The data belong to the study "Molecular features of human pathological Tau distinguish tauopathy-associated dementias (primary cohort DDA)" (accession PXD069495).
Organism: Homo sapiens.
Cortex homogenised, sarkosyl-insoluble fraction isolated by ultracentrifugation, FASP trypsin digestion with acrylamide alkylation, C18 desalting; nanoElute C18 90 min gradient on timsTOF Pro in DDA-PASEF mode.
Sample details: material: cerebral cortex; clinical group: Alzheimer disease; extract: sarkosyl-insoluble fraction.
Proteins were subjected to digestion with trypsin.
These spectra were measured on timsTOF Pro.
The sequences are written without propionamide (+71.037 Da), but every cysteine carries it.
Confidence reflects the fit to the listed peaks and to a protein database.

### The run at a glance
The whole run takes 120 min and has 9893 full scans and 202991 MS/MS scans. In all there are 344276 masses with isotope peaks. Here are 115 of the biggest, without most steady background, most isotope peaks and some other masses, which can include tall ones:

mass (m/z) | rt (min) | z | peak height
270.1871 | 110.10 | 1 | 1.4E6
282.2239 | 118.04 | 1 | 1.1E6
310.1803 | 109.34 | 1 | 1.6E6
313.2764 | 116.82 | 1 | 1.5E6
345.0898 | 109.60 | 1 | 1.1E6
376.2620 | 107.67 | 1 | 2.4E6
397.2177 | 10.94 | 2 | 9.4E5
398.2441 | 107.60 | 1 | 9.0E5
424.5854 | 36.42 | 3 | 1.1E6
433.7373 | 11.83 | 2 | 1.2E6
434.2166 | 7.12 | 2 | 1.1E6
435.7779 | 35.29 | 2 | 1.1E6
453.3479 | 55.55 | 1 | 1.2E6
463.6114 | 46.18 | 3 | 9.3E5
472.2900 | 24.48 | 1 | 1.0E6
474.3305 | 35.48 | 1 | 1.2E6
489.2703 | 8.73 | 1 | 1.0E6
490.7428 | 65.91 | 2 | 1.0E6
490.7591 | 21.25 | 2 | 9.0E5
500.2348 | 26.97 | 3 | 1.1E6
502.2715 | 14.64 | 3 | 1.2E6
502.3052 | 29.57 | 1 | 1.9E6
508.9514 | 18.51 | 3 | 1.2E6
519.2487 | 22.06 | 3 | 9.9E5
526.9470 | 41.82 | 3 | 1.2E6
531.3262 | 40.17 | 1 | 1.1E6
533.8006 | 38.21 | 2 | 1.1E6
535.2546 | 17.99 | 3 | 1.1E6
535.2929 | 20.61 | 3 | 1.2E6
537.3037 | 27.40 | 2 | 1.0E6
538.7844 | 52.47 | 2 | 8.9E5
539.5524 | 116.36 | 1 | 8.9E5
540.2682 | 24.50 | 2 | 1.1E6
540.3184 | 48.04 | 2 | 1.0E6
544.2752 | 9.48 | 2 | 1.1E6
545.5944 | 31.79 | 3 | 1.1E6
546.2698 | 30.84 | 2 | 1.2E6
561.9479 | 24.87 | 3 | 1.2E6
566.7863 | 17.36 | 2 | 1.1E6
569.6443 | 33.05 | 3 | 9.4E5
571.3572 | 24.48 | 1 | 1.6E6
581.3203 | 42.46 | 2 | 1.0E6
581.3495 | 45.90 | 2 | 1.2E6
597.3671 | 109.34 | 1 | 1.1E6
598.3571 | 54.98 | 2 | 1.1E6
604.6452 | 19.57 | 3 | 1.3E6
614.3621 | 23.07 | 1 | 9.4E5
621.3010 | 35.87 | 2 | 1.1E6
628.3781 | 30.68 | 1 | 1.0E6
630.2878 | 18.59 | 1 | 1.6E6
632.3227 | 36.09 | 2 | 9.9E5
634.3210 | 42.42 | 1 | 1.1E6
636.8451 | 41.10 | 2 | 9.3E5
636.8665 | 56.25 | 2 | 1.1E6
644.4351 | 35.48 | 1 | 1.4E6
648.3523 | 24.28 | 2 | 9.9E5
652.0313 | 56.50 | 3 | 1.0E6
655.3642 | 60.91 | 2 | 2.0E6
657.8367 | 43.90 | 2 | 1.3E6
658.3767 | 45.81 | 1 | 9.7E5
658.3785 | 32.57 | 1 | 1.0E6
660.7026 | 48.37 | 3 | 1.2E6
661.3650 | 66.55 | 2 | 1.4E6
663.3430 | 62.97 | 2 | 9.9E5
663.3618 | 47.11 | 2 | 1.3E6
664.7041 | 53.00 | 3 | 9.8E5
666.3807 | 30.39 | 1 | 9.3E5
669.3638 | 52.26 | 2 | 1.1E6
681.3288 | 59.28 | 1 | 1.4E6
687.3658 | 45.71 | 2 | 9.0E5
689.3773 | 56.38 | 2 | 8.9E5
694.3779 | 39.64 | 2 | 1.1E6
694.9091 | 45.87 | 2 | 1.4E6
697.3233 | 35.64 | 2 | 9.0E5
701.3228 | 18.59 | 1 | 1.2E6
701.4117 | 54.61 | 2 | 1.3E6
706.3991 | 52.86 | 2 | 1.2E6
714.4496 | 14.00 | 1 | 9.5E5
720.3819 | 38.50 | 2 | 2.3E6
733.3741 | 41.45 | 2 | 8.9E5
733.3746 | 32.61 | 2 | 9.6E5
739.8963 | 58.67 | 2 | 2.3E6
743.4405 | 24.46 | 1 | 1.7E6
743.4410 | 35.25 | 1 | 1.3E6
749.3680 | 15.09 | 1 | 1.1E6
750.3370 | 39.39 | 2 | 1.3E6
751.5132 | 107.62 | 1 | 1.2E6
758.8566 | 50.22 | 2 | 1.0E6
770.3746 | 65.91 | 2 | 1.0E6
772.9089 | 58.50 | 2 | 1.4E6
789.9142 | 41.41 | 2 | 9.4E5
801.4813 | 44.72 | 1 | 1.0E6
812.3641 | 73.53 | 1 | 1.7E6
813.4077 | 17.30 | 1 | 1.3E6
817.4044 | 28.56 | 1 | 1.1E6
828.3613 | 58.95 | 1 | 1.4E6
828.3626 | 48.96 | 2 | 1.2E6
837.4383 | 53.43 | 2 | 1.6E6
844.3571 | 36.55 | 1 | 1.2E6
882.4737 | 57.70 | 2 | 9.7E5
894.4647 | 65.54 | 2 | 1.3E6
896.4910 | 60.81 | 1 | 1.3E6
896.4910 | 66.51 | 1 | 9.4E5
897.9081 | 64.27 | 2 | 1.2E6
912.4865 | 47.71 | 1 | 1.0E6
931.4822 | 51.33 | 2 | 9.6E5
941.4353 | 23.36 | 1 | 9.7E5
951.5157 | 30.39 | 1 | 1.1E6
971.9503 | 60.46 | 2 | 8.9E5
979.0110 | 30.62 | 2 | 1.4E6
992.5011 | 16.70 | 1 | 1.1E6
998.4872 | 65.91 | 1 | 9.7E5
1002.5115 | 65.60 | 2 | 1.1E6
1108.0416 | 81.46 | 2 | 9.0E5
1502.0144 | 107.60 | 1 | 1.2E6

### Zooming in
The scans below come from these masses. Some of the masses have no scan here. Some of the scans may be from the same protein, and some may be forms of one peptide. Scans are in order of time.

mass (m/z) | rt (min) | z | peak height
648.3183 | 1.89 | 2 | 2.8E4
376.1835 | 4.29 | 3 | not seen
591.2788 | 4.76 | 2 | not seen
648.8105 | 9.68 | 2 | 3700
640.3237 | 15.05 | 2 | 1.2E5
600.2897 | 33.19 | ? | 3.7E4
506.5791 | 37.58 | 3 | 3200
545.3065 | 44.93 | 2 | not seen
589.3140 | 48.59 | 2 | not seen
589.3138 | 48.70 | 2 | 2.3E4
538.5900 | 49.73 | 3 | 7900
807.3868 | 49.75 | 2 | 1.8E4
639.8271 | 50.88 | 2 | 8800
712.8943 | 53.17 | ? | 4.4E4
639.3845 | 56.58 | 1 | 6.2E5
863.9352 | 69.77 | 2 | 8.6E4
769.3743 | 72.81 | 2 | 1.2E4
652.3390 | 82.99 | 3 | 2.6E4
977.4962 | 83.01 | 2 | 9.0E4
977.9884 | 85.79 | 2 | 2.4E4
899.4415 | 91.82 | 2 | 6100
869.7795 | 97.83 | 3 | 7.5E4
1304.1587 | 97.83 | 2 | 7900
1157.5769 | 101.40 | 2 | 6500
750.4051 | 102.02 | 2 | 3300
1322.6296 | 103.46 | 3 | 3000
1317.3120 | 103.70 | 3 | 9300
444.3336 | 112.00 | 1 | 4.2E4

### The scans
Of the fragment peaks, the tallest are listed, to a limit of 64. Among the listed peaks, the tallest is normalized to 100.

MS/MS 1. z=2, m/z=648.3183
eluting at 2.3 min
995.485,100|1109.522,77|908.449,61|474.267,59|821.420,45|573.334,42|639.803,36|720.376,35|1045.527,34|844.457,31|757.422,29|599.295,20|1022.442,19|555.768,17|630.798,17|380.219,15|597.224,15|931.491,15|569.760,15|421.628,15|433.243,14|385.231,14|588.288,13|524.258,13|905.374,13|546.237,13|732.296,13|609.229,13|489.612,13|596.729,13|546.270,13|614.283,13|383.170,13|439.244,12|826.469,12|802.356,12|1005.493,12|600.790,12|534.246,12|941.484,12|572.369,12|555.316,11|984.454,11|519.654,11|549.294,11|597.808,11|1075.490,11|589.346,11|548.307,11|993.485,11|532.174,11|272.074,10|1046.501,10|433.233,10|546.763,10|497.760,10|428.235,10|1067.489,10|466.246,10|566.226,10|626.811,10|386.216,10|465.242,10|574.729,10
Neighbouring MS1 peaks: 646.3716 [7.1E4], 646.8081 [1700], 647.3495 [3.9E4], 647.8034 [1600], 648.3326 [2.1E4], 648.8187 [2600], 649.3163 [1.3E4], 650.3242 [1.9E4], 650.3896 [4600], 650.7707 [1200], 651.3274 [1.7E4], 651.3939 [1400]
Top candidate: SVNSSTM(+15.99)VAQQK, probability 0.99
Source protein: Septin-7 (SEPTIN7, Q16181)
Explained peaks: 474.267 is y4 | 573.334 is y5 | 639.803 is precursor-NH3(2+) | 720.376 is y6 | 757.422 is y7-CH4SO | 821.420 is y7 | 844.457 is y8-CH4SO | 908.449 is y8 | 931.491 is y9-CH4SO | 995.485 is y9 | 1045.527 is y10-CH4SO | 1109.522 is y10

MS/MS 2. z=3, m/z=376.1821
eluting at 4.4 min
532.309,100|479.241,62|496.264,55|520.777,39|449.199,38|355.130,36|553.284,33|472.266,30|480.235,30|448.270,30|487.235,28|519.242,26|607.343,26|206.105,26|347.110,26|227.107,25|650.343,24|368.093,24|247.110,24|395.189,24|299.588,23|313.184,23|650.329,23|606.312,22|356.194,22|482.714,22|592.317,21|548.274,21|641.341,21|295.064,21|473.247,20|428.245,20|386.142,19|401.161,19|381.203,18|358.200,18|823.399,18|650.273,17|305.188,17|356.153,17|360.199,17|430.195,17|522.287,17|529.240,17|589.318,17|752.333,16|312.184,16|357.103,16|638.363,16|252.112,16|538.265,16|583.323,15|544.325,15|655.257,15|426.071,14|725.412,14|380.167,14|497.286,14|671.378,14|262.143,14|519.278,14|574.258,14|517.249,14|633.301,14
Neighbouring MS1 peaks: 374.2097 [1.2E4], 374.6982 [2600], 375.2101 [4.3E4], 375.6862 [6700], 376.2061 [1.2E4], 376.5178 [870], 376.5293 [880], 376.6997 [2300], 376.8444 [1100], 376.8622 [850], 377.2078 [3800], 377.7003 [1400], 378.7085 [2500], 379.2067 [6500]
Top candidate: SPEYPGPSHR, probability 0.40
Source protein: Septin-7 (SEPTIN7, Q16181), if the peptide is right
Explained peaks: 312.184 is y2 | 381.203 is y3-H2O | 479.241 is y4-NH3 | 496.264 is y4 | 553.284 is y5 | 574.258 is b5 | 633.301 is y6-NH3 | 650.343 is y6

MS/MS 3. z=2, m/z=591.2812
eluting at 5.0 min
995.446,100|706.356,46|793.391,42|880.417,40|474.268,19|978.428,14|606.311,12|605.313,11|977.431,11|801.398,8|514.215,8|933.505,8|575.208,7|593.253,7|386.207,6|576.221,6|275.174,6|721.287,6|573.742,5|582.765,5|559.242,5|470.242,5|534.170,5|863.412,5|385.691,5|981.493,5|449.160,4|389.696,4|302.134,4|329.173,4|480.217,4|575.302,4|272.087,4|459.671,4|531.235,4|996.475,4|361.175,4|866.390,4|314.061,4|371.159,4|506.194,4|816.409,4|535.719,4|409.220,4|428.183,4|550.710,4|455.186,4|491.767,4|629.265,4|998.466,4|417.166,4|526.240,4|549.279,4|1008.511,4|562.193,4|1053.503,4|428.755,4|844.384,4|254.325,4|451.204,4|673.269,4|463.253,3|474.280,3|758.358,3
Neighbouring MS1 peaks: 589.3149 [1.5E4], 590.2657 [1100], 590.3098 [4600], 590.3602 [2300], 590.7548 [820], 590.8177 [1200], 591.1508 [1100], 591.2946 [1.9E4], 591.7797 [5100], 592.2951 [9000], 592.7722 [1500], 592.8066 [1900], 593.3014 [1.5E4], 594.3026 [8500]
Top candidate: SVN(+0.98)SSTMAQQK, probability 0.99
Source protein: a variant or close relative of Septin-7 (SEPTIN7, Q16181)
Explained peaks: 275.174 is y2 | 302.134 is b3 | 371.159 is b4-H2O | 386.207 is y3-NH3 | 474.268 is y4 | 559.242 is b6-H2O | 582.765 is precursor-NH3(2+) | 605.313 is y5 | 706.356 is y6 | 793.391 is y7 | 880.417 is y8 | 977.431 is y9-H2O | 978.428 is y9-NH3 | 995.446 is y9

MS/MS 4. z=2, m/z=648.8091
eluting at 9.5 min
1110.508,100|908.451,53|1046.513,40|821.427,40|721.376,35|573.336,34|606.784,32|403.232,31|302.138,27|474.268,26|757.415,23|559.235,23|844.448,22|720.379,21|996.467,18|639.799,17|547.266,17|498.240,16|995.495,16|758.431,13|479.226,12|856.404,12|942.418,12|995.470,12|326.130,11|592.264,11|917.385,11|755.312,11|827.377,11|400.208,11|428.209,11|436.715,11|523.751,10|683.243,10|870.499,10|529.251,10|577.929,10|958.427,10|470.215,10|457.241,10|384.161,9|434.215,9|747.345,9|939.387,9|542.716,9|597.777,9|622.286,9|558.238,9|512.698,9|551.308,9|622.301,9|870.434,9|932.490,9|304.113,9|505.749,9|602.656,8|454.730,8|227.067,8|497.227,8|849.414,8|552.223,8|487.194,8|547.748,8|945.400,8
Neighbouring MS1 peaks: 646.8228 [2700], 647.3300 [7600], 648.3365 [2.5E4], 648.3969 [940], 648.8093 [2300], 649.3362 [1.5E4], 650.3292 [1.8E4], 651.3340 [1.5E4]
Compared with scan 1, the neutral mass is about 0.98 Da heavier. Shared peaks include scan 1's y4, y5, y6, y7, y8 and y9. Shifted by that mass: that scan's y10 to 1110.508.
Top candidate: SVN(+0.98)SSTM(+15.99)VAQQK, probability 0.99
Source protein: Septin-7 (SEPTIN7, Q16181)
Explained peaks: 302.138 is b3 | 403.232 is y3 | 454.730 is y8(2+) | 457.241 is y4-NH3 | 474.268 is y4 | 498.240 is y9(2+) | 559.235 is b6-H2O | 573.336 is y5 | 639.799 is precursor-H2O(2+) | 720.379 is y6 | 821.427 is y7 | 908.451 is y8 | 995.495 is y9 | 1046.513 is y10-CH4SO | 1110.508 is y10

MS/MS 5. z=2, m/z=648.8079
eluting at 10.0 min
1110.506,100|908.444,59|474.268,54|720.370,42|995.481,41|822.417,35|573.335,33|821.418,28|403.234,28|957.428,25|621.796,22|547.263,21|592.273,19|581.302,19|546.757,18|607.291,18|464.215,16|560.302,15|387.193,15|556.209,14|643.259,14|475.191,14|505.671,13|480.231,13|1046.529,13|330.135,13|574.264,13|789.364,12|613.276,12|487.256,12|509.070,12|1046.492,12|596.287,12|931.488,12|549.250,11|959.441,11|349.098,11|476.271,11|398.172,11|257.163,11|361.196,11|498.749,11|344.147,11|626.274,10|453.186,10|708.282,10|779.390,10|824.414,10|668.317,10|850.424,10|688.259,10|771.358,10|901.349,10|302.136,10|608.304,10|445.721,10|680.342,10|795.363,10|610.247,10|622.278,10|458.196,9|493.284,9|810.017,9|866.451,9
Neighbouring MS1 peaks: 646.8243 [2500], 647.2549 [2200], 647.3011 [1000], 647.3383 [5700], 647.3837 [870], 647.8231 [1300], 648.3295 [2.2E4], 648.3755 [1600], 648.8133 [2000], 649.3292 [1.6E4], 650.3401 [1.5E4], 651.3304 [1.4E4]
Same precursor as scan 4 and at about the same time. Recurring here: that scan's y3, y4, y5, y6, y7, y8, y9 and y10.
Top candidate: SVN(+0.98)SSTM(+15.99)VAQQK, probability 0.99
Source protein: Septin-7 (SEPTIN7, Q16181)
Explained peaks: 302.136 is b3 | 403.234 is y3 | 445.721 is y8-H2O(2+) | 474.268 is y4 | 546.757 is y10-H2O(2+) | 547.263 is y10-H2O(2+) iso1 | 573.335 is y5 | 596.287 is y11-H2O(2+) | 720.370 is y6 | 821.418 is y7 | 908.444 is y8 | 931.488 is y9-CH4SO | 995.481 is y9 | 1110.506 is y10

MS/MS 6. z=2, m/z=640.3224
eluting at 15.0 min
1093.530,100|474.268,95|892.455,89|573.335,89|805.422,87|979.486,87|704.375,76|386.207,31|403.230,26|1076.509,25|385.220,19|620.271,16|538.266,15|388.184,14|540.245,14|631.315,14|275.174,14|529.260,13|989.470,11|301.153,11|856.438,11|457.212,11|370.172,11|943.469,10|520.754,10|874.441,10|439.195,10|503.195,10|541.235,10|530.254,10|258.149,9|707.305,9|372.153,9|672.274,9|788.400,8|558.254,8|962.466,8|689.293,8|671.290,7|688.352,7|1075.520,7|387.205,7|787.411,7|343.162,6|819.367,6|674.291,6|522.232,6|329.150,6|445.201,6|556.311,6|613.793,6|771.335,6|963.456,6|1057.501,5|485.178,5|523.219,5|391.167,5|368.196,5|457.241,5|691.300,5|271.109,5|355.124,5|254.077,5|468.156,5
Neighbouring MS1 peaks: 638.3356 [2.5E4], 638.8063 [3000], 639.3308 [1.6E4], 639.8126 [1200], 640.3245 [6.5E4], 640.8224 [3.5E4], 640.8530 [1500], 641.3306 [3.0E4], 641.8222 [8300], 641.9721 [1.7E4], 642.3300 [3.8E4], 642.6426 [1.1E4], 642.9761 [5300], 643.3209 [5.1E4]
Against scan 1, this peptide measures about 15.99 Da lighter. Recurring here: that scan's y4 and y5. Moved by the same mass: scan 1's y6 to 704.375, y7 to 805.422, y8 to 892.455, y9 to 979.486, y10 to 1093.530.
Top candidate: SVNSSTMVAQQK, probability 0.99
Source protein: Septin-7 (SEPTIN7, Q16181)
Explained peaks: 275.174 is y2 | 301.153 is b3 | 370.172 is b4-H2O | 385.220 is y3-H2O | 386.207 is y3-NH3 | 388.184 is b4 | 403.230 is y3 | 457.241 is y4-NH3 | 474.268 is y4 | 538.266 is y10-H2O(2+) | 556.311 is y5-NH3 | 558.254 is b6-H2O | 573.335 is y5 | 631.315 is precursor-H2O(2+) | 689.293 is b7-H2O | 704.375 is y6 | 707.305 is b7 | 787.411 is y7-H2O | 788.400 is y7-NH3 | 805.422 is y7 | 874.441 is y8-H2O | 892.455 is y8 | 962.466 is y9-NH3 | 979.486 is y9 | 1075.520 is y10-H2O | 1076.509 is y10-NH3 | 1093.530 is y10

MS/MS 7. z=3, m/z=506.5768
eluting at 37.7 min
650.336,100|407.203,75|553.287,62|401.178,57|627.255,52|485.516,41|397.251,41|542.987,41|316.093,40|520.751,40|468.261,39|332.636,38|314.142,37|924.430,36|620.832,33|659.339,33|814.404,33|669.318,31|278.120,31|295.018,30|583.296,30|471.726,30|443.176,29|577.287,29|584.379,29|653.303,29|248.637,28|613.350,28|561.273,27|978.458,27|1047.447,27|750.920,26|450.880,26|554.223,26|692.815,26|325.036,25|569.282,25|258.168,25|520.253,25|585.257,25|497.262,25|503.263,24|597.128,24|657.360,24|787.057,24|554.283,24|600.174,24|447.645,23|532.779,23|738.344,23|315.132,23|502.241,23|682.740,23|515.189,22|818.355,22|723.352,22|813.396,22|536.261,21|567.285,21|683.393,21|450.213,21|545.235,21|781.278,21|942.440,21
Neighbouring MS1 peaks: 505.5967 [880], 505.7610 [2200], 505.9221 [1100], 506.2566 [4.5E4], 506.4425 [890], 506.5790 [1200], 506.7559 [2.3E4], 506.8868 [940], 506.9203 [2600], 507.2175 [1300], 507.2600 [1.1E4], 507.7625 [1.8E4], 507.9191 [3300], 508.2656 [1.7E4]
Top candidate: DLYSPEYPGPSHR, probability 0.99
Source protein: Septin-7 (SEPTIN7, Q16181)
Explained peaks: 248.637 is y4(2+) | 407.203 is y7(2+) | 471.726 is y8(2+) | 520.253 is y9(2+) | 536.261 is y5-NH3 | 553.287 is y5 | 650.336 is y6 | 813.396 is y7 | 924.430 is y8-H2O | 942.440 is y8

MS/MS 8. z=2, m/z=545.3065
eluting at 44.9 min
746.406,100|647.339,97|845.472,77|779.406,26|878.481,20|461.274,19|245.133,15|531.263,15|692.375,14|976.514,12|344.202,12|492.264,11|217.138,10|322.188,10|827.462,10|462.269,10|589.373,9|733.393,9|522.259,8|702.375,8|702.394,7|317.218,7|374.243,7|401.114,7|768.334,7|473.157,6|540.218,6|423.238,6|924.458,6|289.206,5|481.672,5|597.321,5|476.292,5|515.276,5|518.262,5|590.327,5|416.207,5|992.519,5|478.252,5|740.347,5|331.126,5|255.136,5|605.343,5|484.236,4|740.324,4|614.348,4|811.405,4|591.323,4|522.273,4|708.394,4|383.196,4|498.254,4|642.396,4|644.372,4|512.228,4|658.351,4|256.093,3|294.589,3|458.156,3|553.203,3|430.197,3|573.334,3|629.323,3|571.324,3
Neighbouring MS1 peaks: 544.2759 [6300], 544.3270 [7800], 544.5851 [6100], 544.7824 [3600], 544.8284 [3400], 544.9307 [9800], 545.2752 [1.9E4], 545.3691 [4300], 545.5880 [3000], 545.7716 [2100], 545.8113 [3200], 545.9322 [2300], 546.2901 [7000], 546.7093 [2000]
Top candidate: LMVVGESGLGK, probability 0.99
Source protein: Septin-7 (SEPTIN7, Q16181) (or a close relative)
Explained peaks: 217.138 is a2 | 245.133 is b2 | 317.218 is y3 | 331.126 is internal GESG | 344.202 is b3 | 374.243 is y4 | 423.238 is y9(2+) | 461.274 is y5 | 647.339 is y7 | 746.406 is y8 | 827.462 is y9-H2O | 845.472 is y9 | 976.514 is y10

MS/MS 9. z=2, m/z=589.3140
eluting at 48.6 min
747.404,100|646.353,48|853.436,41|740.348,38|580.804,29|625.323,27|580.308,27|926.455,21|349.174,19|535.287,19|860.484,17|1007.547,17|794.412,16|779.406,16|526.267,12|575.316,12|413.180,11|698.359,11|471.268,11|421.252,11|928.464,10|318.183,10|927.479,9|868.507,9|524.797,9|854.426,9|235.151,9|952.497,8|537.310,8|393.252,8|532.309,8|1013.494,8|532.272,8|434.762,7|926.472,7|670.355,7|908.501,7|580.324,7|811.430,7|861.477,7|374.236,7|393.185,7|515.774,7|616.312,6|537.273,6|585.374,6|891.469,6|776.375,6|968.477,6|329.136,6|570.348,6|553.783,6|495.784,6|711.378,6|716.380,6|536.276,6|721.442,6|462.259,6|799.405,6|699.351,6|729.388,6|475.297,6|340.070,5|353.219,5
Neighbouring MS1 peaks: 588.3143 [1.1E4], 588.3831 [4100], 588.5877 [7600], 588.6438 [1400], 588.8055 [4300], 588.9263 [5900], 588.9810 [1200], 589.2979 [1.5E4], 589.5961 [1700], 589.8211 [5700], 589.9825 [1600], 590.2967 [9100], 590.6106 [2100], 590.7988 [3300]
Top candidate: QPVIDYIDSK, probability 0.99
Source protein: Septin-7 (SEPTIN7, Q16181)
Explained peaks: 349.174 is y3 | 421.252 is b4-NH3 | 462.259 is y4 | 535.287 is b5-H2O | 536.276 is b5-NH3 | 580.308 is precursor-H2O(2+) | 580.804 is precursor-NH3(2+) | 625.323 is y5 | 698.359 is b6-H2O | 740.348 is y6 | 853.436 is y7 | 926.472 is b8-H2O | 952.497 is y8 | 1013.494 is b9-H2O

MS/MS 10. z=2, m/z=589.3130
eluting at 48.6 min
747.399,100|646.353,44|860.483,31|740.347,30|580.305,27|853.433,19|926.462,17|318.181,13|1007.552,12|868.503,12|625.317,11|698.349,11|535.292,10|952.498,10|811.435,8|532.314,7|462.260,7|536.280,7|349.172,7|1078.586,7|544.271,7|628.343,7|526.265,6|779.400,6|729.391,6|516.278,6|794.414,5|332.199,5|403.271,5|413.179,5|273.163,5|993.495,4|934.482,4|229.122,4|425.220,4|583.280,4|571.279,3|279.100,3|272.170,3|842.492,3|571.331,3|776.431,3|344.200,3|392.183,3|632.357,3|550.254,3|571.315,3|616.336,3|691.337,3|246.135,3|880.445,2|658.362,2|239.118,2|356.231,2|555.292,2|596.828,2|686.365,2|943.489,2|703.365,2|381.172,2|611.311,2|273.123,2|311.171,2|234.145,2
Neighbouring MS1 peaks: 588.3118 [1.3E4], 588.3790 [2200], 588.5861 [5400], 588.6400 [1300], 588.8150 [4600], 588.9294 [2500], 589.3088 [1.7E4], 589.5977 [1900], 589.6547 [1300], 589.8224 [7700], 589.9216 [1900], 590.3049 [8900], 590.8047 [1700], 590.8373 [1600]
The same precursor as scan 9 and at about the same time. Shared peaks include that scan's y3, y4, y5, y6, y7 and y8.
Top candidate: QPVIDYIDSK, probability 0.99
Source protein: Septin-7 (SEPTIN7, Q16181)
Explained peaks: 234.145 is y2 | 349.172 is y3 | 392.183 is internal IDY | 462.260 is y4 | 516.278 is y9-H2O(2+) | 535.292 is b5-H2O | 580.305 is precursor-H2O(2+) | 625.317 is y5 | 698.349 is b6-H2O | 740.347 is y6 | 811.435 is b7-H2O | 853.433 is y7 | 926.462 is b8-H2O | 934.482 is y8-H2O | 952.498 is y8

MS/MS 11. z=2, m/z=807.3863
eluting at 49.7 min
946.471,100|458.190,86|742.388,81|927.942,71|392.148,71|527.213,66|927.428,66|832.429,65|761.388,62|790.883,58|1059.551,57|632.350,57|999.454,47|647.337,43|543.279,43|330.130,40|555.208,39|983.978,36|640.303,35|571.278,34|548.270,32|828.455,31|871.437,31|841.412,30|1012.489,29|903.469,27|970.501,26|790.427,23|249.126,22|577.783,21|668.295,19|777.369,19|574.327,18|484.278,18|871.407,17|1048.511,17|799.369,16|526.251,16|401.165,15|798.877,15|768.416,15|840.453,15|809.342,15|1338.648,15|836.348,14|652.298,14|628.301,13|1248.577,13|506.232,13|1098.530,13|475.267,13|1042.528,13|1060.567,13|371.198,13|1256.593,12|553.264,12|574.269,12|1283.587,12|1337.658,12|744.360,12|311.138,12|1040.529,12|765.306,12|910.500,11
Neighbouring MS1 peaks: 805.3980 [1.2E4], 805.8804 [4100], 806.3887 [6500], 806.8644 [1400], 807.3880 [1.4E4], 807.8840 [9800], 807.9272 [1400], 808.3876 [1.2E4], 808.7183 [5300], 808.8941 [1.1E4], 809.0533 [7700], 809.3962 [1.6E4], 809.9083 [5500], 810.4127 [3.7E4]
Top candidate: FEDYLNAESR(+0.98)VNR, probability 0.90
Source protein: Septin-7 (SEPTIN7, Q16181)
Explained peaks: 249.126 is a2 | 371.198 is y3-NH3 | 392.148 is b3 | 527.213 is a4 | 555.208 is b4 | 632.350 is y5 | 640.303 is a5 | 668.295 is b5 | 744.360 is y6-NH3 | 761.388 is y6 | 765.306 is b6-NH3 | 798.877 is precursor-NH3(2+) | 832.429 is y7 | 836.348 is b7-NH3 | 946.471 is y8 | 1042.528 is y9-NH3 | 1059.551 is y9 | 1337.658 is y11

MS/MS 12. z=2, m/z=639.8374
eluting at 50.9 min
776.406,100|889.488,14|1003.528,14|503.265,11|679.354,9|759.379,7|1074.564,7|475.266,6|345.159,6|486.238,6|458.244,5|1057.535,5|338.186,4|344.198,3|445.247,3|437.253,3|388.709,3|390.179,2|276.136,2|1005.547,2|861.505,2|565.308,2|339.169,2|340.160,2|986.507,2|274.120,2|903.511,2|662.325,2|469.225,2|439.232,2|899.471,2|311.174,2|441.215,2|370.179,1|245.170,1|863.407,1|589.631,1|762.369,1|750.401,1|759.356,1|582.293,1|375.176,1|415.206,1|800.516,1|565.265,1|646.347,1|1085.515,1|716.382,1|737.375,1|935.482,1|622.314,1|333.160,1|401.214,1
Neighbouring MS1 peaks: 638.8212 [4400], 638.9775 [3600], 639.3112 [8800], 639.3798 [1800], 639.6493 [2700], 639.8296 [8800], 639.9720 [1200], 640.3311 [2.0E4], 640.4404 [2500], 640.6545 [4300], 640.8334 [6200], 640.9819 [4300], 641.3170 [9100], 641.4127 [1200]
Top candidate: GFANLPNQVYR, probability 0.99
Source protein: Septin-7 (SEPTIN7, Q16181)
Explained peaks: 276.136 is b3 | 333.160 is internal FAN | 338.186 is y2 | 340.160 is internal PNQ | 388.709 is y6(2+) | 390.179 is b4 | 437.253 is y3 | 439.232 is internal NLPN | 445.247 is y7(2+) | 475.266 is a5 | 486.238 is b5-NH3 | 503.265 is b5 | 565.308 is y4 | 582.293 is b6-H2O | 662.325 is y5-NH3 | 679.354 is y5 | 759.379 is y6-NH3 | 776.406 is y6 | 889.488 is y7 | 986.507 is y8-NH3 | 1003.528 is y8 | 1057.535 is y9-NH3 | 1074.564 is y9

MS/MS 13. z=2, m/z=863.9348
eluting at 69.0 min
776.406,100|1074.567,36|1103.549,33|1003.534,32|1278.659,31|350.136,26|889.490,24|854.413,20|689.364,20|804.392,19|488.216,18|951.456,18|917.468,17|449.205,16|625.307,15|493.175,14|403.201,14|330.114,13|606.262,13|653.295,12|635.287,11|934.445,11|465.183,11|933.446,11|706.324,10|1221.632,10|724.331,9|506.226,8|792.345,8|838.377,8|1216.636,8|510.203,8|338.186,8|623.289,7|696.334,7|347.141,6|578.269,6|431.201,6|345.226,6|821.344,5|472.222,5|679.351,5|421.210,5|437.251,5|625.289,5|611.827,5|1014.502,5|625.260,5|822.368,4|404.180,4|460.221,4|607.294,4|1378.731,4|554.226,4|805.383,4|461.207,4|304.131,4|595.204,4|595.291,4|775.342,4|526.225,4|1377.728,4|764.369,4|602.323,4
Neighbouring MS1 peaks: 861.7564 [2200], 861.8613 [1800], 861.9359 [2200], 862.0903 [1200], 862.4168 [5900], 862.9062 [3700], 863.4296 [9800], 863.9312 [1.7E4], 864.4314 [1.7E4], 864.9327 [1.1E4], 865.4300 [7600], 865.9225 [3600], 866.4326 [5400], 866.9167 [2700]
Compared with scan 12, the neutral mass is about 448.19 Da heavier. Recurring here: scan 12's y2, y3, y5, y6, y7, y8 and y9. Shifted by that mass: that scan's b3 to 724.331 (b7 here), b4 to 838.377 (b8 here), b5 to 951.456 (b9 here).
Top candidate: EGYVGFANLPNQVYR, probability 0.99
Source protein: Septin-7 (SEPTIN7, Q16181)
Explained peaks: 338.186 is y2 | 350.136 is b3 | 421.210 is a4 | 437.251 is y3 | 449.205 is b4 | 488.216 is b5-H2O | 506.226 is b5 | 635.287 is b6-H2O | 653.295 is b6 | 679.351 is y5 | 689.364 is y12(2+) | 696.334 is a7 | 706.324 is b7-H2O | 724.331 is b7 | 776.406 is y6 | 821.344 is b8-NH3 | 838.377 is b8 | 889.490 is y7 | 933.446 is b9-H2O | 934.445 is b9-NH3 | 951.456 is b9 | 1003.534 is y8 | 1074.567 is y9 | 1221.632 is y10 | 1278.659 is y11 | 1377.728 is y12 | 1378.731 is y12 iso1

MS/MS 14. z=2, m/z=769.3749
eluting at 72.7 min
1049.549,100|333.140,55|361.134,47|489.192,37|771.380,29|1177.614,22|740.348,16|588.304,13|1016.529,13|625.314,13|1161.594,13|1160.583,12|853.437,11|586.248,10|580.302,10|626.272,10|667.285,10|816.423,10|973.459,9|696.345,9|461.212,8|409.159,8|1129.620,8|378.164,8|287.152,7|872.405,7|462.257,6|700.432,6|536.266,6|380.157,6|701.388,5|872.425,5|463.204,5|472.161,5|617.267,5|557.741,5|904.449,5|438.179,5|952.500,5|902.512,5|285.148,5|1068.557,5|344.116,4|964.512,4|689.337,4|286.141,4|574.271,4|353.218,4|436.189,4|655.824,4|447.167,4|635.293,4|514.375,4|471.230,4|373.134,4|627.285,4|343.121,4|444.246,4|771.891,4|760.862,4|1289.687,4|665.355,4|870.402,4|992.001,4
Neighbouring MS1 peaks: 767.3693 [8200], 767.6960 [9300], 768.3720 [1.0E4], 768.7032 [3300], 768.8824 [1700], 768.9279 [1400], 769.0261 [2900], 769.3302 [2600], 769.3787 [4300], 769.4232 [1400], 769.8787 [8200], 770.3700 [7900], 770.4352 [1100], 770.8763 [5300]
Relative to scan 9, this peptide measures about 360.12 Da heavier. Recurring here: that scan's y4, y6, y7 and y8.
Top candidate: CWQPVIDYIDSK, probability 0.99
Source protein: Septin-7 (SEPTIN7, Q16181)
Explained peaks: 333.140 is a2 | 343.121 is b2-H2O | 361.134 is b2 | 444.246 is y4-H2O | 462.257 is y4 | 472.161 is b3-NH3 | 489.192 is b3 | 580.302 is y10-H2O(2+) | 586.248 is b4 | 588.304 is internal PVIDY | 701.388 is internal PVIDYI | 740.348 is y6 | 760.862 is precursor-NH3(2+) | 853.437 is y7 | 952.500 is y8 | 1049.549 is y9 | 1160.583 is y10-NH3 | 1161.594 is y10-NH3 iso1 | 1177.614 is y10

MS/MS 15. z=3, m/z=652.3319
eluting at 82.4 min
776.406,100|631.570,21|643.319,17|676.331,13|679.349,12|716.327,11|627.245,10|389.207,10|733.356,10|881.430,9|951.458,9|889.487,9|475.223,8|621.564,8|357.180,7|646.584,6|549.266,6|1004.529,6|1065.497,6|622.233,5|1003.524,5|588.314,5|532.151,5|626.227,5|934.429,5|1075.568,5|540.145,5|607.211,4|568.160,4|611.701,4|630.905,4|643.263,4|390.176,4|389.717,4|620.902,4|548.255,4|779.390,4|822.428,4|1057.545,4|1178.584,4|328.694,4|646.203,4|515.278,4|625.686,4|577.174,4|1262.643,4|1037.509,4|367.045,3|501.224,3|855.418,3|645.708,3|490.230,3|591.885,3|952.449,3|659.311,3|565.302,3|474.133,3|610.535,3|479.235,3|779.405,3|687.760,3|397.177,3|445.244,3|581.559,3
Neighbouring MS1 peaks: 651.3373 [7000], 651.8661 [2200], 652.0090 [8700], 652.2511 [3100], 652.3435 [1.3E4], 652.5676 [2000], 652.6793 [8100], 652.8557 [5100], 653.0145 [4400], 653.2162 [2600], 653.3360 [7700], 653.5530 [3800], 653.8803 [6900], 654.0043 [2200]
Top candidate: NLEGYVGFANLPNQVYR as its M+1 isotope, probability 0.85 or NLEGYVGFAN(+0.98)LPNQVYR, probability 0.05
The 1 Da shift has two readings: isotope or deamidation.
Source protein: Septin-7 (SEPTIN7, Q16181)
Explained peaks for the first candidate: 357.180 is b3 | 390.176 is internal GFAN | 397.177 is b4-NH3 | 445.244 is y7(2+) | 565.302 is y4 | 659.311 is b6-NH3 | 676.331 is b6 | 679.349 is y5 | 716.327 is b7-NH3 | 733.356 is b7 | 776.406 is y6 | 855.418 is y15-NH3(2+) | 889.487 is y7 | 934.429 is b9-NH3 | 951.458 is b9 | 1003.524 is y8 | 1004.529 is y8 iso1 | 1037.509 is a10 | 1057.545 is y9-NH3 | 1065.497 is b10 | 1178.584 is b11

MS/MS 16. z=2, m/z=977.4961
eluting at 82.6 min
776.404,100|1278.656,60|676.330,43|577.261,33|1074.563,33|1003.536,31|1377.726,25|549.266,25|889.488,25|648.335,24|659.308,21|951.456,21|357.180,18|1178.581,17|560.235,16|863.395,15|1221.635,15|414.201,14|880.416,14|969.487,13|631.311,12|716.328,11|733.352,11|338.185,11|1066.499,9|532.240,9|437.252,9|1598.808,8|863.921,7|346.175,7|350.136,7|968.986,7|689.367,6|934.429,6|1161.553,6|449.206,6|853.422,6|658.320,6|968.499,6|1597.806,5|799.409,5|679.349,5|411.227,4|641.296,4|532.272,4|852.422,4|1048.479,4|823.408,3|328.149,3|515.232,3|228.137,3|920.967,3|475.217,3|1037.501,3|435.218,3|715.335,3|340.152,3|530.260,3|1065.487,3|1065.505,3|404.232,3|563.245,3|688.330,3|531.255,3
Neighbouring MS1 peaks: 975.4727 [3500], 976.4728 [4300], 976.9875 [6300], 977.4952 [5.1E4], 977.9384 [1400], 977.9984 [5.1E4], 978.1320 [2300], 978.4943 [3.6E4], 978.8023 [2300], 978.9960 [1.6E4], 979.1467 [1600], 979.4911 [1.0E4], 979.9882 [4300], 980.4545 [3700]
Against scan 13, this peptide measures about 227.12 Da heavier. The peaks in common include scan 13's y6, y7, y8, y9, y10, y11, y12 and y12(2+). Shifted by that mass: scan 13's b3 to 577.261 (b5 here), b4 to 676.330 (b6 here), b5 to 733.352 (b7 here), b6 to 880.416 (b8 here), b7 to 951.456 (b9 here).
Top candidate: NLEGYVGFANLPNQVYR, probability 0.99
Source protein: Septin-7 (SEPTIN7, Q16181)
Explained peaks: 228.137 is b2 | 338.185 is y2 | 340.152 is b3-NH3 | 350.136 is internal EGY | 357.180 is b3 | 414.201 is b4 | 437.252 is y3 | 549.266 is a5 | 560.235 is b5-NH3 | 577.261 is b5 | 631.311 is y11-NH3(2+) | 648.335 is a6 | 658.320 is b6-H2O | 659.308 is b6-NH3 | 676.330 is b6 | 679.349 is y5 | 689.367 is y12(2+) | 715.335 is b7-H2O | 716.328 is b7-NH3 | 733.352 is b7 | 776.404 is y6 | 799.409 is y14(2+) | 852.422 is a8 | 863.395 is b8-NH3 | 863.921 is y15(2+) | 880.416 is b8 | 889.488 is y7 | 934.429 is b9-NH3 | 951.456 is b9 | 968.499 is precursor-H2O(2+) | 968.986 is precursor-NH3(2+) | 969.487 is precursor-NH3(2+) iso1 | 1003.536 is y8 | 1037.501 is a10 | 1048.479 is b10-NH3 | 1065.505 is b10 | 1074.563 is y9 | 1161.553 is b11-NH3 | 1178.581 is b11 | 1221.635 is y10 | 1278.656 is y11 | 1377.726 is y12 | 1597.806 is y14 | 1598.808 is b15-H2O

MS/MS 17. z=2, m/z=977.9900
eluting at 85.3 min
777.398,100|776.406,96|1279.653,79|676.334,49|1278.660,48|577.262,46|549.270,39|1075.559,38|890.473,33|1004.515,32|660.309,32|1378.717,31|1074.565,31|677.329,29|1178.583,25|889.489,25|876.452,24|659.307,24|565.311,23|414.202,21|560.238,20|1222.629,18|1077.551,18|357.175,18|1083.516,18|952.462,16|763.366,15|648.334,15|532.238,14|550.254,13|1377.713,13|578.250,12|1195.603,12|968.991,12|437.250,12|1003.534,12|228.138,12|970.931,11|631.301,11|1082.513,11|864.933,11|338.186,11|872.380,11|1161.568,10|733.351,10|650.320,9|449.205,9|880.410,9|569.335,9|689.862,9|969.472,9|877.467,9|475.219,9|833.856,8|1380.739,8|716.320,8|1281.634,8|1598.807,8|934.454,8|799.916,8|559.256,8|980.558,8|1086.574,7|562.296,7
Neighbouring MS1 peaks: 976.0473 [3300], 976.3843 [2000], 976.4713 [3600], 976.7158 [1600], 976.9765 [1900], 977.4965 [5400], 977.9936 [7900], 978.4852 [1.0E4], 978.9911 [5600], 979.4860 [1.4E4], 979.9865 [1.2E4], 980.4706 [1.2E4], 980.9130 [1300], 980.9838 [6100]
Against scan 16, this peptide measures about 0.99 Da heavier. Recurring here: that scan's b4, b5, b6, b7, b8, b11, y2 and y3. Moved by the same mass: scan 16's y6 to 777.398, y7 to 890.473, y8 to 1004.515, y9 to 1075.559, y10 to 1222.629.
Top candidate: NLEGYVGFANLPN(+0.98)QVYR, probability 0.85 or NLEGYVGFAN(+0.98)LPNQVYR, probability 0.10
The doubt is over which residue is modified.
Source protein: Septin-7 (SEPTIN7, Q16181)
Explained peaks for the first candidate: 228.138 is b2 | 338.186 is y2 | 357.175 is b3 | 414.202 is b4 | 437.250 is y3 | 449.205 is internal EGYV | 549.270 is a5 | 559.256 is b5-H2O | 560.238 is b5-NH3 | 565.311 is y4 | 577.262 is b5 | 648.334 is a6 | 659.307 is b6-NH3 | 676.334 is b6 | 689.862 is y12(2+) | 716.320 is b7-NH3 | 733.351 is b7 | 777.398 is y6 | 799.916 is y14(2+) | 880.410 is b8 | 890.473 is y7 | 968.991 is precursor-H2O(2+) | 969.472 is precursor-NH3(2+) | 1004.515 is y8 | 1075.559 is y9 | 1161.568 is b11-NH3 | 1178.583 is b11 | 1222.629 is y10 | 1279.653 is y11 | 1378.717 is y12 | 1598.807 is y14

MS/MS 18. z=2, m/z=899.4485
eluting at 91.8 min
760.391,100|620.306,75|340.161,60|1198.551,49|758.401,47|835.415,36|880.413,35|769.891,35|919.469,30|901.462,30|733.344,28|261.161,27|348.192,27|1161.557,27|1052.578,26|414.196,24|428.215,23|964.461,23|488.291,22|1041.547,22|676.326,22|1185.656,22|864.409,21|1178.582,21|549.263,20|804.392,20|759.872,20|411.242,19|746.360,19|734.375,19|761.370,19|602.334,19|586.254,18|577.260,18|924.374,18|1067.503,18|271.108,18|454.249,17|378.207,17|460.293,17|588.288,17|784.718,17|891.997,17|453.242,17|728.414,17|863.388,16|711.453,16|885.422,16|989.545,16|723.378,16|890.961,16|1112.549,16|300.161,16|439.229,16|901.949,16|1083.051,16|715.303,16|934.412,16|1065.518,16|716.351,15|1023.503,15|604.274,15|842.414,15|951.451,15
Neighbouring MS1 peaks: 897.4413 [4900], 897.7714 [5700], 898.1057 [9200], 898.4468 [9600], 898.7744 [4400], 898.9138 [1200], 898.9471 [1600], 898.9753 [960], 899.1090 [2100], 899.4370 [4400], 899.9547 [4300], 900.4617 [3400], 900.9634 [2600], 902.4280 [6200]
Compared with scan 16, the neutral mass is about 156.10 Da lighter. Shared peaks include that scan's b4, b5, b6, b7, b8, b9 and b11. Shifted by that mass: that scan's y6 to 620.306 (y5 here), y10 to 1065.518 (y9 here).
Top candidate: NLEGYVGFANLPNQVY, probability 0.99
Source protein: Septin-7 (SEPTIN7, Q16181)
Explained peaks: 340.161 is internal PNQ | 414.196 is b4 | 439.229 is internal NLPN | 453.242 is internal LPNQ | 549.263 is a5 | 577.260 is b5 | 620.306 is y5 | 676.326 is b6 | 716.351 is y6-NH3 | 733.344 is b7 | 863.388 is b8-NH3 | 880.413 is b8 | 934.412 is b9-NH3 | 951.451 is b9 | 1065.518 is y9 | 1161.557 is b11-NH3 | 1178.582 is b11

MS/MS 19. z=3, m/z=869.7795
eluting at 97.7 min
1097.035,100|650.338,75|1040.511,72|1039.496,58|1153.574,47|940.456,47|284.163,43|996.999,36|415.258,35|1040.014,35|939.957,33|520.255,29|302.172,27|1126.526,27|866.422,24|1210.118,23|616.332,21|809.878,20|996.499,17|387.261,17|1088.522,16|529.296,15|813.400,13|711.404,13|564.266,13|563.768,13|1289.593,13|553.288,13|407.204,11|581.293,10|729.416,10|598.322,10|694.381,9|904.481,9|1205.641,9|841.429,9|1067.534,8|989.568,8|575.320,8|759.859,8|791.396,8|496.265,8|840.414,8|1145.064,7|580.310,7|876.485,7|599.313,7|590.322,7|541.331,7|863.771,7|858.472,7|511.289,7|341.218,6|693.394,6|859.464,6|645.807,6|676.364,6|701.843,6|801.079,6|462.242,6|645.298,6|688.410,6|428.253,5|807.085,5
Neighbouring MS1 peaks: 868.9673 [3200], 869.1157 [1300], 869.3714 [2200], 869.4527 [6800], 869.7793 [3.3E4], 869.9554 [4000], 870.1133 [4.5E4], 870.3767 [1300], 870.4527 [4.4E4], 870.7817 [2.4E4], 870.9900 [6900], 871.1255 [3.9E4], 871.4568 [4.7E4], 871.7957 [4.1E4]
Relative to scan 7, the neutral mass is about 1089.61 Da heavier. Recurring here: scan 7's y5, y6, y7, y7(2+) and y9(2+).
Top candidate: STLINSLFLTDLYSPEYPGPSHR, probability 0.99
Source protein: Septin-7 (SEPTIN7, Q16181)
Explained peaks: 284.163 is b3-H2O | 302.172 is b3 | 341.218 is internal LIN | 387.261 is a4 | 407.204 is y7(2+) | 415.258 is b4 | 428.253 is internal LINS | 496.265 is y4 | 511.289 is b5-H2O | 520.255 is y9(2+) | 529.296 is b5 | 553.288 is y5 | 563.768 is y10(2+) | 564.266 is y10(2+) iso1 | 598.322 is b6-H2O | 616.332 is b6 | 645.298 is y11(2+) | 650.338 is y6 | 701.843 is y12(2+) | 711.404 is b7-H2O | 729.416 is b7 | 807.085 is y21(3+) | 809.878 is y14(2+) | 813.400 is y7 | 858.472 is b8-H2O | 859.464 is b8-NH3 | 863.771 is precursor-H2O(3+) | 866.422 is y15(2+) | 876.485 is b8 | 939.957 is y16(2+) | 940.456 is y16(2+) iso1 | 989.568 is b9 | 996.499 is y17(2+) | 996.999 is y17(2+) iso1 | 1039.496 is y9 | 1040.014 is y18(2+) | 1040.511 is y18(2+) iso1 | 1088.522 is y19-NH3(2+) | 1097.035 is y19(2+) | 1126.526 is y10 | 1145.064 is y20-NH3(2+) | 1153.574 is y20(2+) | 1205.641 is b11 | 1210.118 is y21(2+) | 1289.593 is y11

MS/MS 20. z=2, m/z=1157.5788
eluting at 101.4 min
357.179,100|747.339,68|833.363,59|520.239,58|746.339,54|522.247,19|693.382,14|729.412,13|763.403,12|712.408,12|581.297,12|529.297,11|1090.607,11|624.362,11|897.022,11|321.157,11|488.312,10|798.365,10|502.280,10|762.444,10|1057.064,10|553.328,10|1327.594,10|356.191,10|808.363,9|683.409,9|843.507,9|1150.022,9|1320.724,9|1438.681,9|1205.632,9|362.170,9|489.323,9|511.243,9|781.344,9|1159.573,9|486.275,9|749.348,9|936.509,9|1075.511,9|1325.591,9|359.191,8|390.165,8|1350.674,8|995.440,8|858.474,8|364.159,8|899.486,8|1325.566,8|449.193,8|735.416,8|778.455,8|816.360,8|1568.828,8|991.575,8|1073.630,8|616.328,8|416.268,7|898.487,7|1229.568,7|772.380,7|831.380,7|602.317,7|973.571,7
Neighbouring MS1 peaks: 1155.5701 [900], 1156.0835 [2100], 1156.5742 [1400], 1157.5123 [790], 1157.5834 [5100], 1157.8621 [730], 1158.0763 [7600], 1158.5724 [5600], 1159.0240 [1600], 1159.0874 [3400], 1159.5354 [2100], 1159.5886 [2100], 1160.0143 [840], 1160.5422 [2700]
Relative to scan 19, the neutral mass is about 293.17 Da lighter. Recurring here: that scan's b5, b6, b7 and b11. Shifted by that mass: scan 19's y7 to 520.239 (y5 here), y9 to 746.339 (y7 here), y10 to 833.363 (y8 here).
Top candidate: STLINSLFLTDLYSPEYPGPS, probability 0.99
Source protein: Septin-7 (SEPTIN7, Q16181)
Explained peaks: 357.179 is y4 | 390.165 is internal PEY | 520.239 is y5 | 529.297 is b5 | 616.328 is b6 | 729.412 is b7 | 746.339 is y7 | 833.363 is y8 | 858.474 is b8-H2O | 1090.607 is b10 | 1205.632 is b11 | 1325.591 is y12 | 1438.681 is y13 | 1568.828 is b14

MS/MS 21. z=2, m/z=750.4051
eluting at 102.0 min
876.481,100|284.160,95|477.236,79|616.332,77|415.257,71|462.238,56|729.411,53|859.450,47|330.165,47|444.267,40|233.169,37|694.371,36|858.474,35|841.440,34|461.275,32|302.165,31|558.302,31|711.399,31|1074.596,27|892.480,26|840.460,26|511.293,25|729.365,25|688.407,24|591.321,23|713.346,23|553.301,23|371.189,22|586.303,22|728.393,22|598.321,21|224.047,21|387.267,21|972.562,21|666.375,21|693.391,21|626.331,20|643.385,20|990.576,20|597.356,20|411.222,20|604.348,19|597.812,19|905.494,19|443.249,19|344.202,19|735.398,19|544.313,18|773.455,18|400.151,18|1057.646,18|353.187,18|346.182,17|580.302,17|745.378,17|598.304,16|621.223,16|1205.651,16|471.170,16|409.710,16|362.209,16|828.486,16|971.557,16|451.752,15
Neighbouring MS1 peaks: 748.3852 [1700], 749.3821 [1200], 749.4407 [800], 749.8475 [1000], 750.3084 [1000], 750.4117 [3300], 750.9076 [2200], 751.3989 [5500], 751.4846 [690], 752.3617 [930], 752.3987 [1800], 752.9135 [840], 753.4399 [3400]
Compared with scan 20, this peptide measures about 814.35 Da lighter. Recurring here: that scan's b6, b7 and b11.
Top candidate: STLINSLFLTDLY, probability 0.99
Source protein: Septin-7 (SEPTIN7, Q16181) (or a close relative)
Explained peaks: 284.160 is b3-H2O | 302.165 is b3 | 330.165 is internal LTD | 362.209 is internal FLT | 415.257 is b4 | 443.249 is internal LTDL | 461.275 is internal SLFL | 462.238 is internal NSLF | 477.236 is internal FLTD | 511.293 is b5-H2O | 598.321 is b6-H2O | 616.332 is b6 | 711.399 is b7-H2O | 729.411 is b7 | 858.474 is b8-H2O | 859.450 is b8-NH3 | 876.481 is b8 | 971.557 is b9-H2O | 1205.651 is b11

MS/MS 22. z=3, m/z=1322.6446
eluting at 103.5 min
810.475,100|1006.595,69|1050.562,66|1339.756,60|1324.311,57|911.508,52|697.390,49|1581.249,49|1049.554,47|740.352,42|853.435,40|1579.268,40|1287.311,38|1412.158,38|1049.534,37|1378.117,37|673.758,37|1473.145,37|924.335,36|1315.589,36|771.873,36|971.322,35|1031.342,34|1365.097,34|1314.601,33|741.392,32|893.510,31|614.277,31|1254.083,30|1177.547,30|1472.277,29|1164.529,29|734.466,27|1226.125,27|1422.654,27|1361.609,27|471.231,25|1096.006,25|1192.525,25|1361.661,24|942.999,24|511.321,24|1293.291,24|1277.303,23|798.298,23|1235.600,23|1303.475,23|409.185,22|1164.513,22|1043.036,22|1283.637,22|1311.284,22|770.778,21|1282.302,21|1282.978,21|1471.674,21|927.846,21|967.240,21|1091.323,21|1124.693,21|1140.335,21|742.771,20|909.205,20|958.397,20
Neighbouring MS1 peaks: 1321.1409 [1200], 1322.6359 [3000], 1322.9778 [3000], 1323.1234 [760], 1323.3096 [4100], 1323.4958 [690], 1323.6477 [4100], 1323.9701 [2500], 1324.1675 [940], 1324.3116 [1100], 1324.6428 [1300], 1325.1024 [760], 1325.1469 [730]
Top candidate: EGGVQLLLTIVDTP(+15.99)GFGDAVDNSNCWQPVIDYIDSK, probability 0.35
Source protein: Septin-7 (SEPTIN7, Q16181), if the peptide is right
Explained peaks: 697.390 is b7 | 740.352 is y6 | 810.475 is b8 | 853.435 is y7 | 893.510 is b9-H2O | 1006.595 is b10-H2O | 1049.554 is y9 | 1339.756 is b13 | 1471.674 is y26(2+)

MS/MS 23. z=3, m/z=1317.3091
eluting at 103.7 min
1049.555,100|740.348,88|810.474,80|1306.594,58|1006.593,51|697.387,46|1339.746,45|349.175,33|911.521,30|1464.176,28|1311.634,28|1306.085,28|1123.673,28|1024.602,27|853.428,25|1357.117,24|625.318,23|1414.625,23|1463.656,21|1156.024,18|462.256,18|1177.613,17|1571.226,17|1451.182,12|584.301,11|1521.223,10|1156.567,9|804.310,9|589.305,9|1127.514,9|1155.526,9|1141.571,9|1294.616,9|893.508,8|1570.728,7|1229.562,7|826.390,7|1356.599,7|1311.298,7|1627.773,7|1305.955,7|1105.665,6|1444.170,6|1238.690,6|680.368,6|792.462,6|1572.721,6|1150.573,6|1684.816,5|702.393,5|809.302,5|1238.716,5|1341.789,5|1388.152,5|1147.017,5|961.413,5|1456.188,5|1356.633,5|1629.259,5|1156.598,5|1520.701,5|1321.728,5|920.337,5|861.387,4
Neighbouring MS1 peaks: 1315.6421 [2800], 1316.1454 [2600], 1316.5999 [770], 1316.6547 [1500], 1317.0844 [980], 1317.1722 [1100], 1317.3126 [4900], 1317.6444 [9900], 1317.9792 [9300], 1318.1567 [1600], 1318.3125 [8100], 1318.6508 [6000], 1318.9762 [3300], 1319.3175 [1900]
Relative to scan 14, the neutral mass is about 2412.17 Da heavier. The peaks in common include scan 14's y4, y6, y7, y9 and y10.
Top candidate: EGGVQLLLTIVDTPGFGDAVDNSNCWQPVIDYIDSK, probability 0.90
Source protein: Septin-7 (SEPTIN7, Q16181)
Explained peaks: 349.175 is y3 | 462.256 is y4 | 584.301 is b6 | 589.305 is y10(2+) | 625.318 is y5 | 680.368 is b7-NH3 | 697.387 is b7 | 740.348 is y6 | 792.462 is b8-H2O | 810.474 is b8 | 826.390 is y13(2+) | 853.428 is y7 | 861.387 is y14-NH3(2+) | 893.508 is b9-H2O | 911.521 is b9 | 1006.593 is b10-H2O | 1024.602 is b10 | 1049.555 is y9 | 1105.665 is b11-H2O | 1123.673 is b11 | 1147.017 is y20-NH3(2+) | 1155.526 is y20(2+) | 1156.024 is y20(2+) iso1 | 1177.613 is y10 | 1238.690 is b12 | 1306.085 is y23(2+) | 1306.594 is y23(2+) iso1 | 1311.298 is precursor-H2O(3+) | 1311.634 is precursor-NH3(3+) | 1321.728 is b13-H2O | 1339.746 is b13 | 1356.599 is y24(2+) | 1463.656 is y26(2+) | 1520.701 is y12-NH3 | 1570.728 is y28(2+) | 1571.226 is y28(2+) iso1

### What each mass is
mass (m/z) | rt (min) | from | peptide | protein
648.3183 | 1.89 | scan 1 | SVNSSTM(+15.99)VAQQK | SEPTIN7
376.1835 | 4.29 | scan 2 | SPEYPGPSHR (only a guess) | SEPTIN7, if the peptide is right
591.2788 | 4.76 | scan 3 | SVN(+0.98)SSTMAQQK | a variant or close relative of SEPTIN7
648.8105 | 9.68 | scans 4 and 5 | SVN(+0.98)SSTM(+15.99)VAQQK | SEPTIN7
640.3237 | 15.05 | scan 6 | SVNSSTMVAQQK | SEPTIN7
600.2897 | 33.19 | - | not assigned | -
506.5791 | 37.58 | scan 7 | DLYSPEYPGPSHR | SEPTIN7
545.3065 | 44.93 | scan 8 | LMVVGESGLGK | SEPTIN7 (or a close relative)
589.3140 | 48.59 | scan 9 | QPVIDYIDSK | SEPTIN7
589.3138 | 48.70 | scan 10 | QPVIDYIDSK | SEPTIN7
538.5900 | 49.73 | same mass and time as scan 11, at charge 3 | FEDYLNAESR(+0.98)VNR | SEPTIN7
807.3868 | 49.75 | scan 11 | FEDYLNAESR(+0.98)VNR | SEPTIN7
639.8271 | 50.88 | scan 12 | GFANLPNQVYR | SEPTIN7
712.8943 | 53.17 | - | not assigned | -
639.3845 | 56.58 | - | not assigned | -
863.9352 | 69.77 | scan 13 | EGYVGFANLPNQVYR | SEPTIN7
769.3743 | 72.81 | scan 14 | CWQPVIDYIDSK | SEPTIN7
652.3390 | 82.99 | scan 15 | NLEGYVGFANLPNQVYR as its M+1 isotope | SEPTIN7
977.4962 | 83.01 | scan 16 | NLEGYVGFANLPNQVYR | SEPTIN7
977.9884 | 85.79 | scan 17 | NLEGYVGFANLPN(+0.98)QVYR (site uncertain) | SEPTIN7
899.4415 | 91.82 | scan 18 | NLEGYVGFANLPNQVY | SEPTIN7
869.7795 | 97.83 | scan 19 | STLINSLFLTDLYSPEYPGPSHR | SEPTIN7
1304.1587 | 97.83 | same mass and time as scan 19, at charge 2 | STLINSLFLTDLYSPEYPGPSHR | SEPTIN7
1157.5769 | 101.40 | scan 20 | STLINSLFLTDLYSPEYPGPS | SEPTIN7
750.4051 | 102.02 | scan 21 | STLINSLFLTDLY | SEPTIN7 (or a close relative)
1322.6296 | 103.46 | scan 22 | EGGVQLLLTIVDTP(+15.99)GFGDAVDNSNCWQPVIDYIDSK (only a guess) | SEPTIN7, if the peptide is right
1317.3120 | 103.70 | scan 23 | EGGVQLLLTIVDTPGFGDAVDNSNCWQPVIDYIDSK | SEPTIN7
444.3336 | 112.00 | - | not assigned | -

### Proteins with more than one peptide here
- Scans 1, 3, 4, 5, 6, 7, 8, 9, 10, 11, 12, 13, 14, 15, 16, 17, 18, 19, 20, 21 and 23: 15 peptides of Septin-7 (SEPTIN7, Q16181) or of its close relatives. Scans 2 and 22 may belong here too.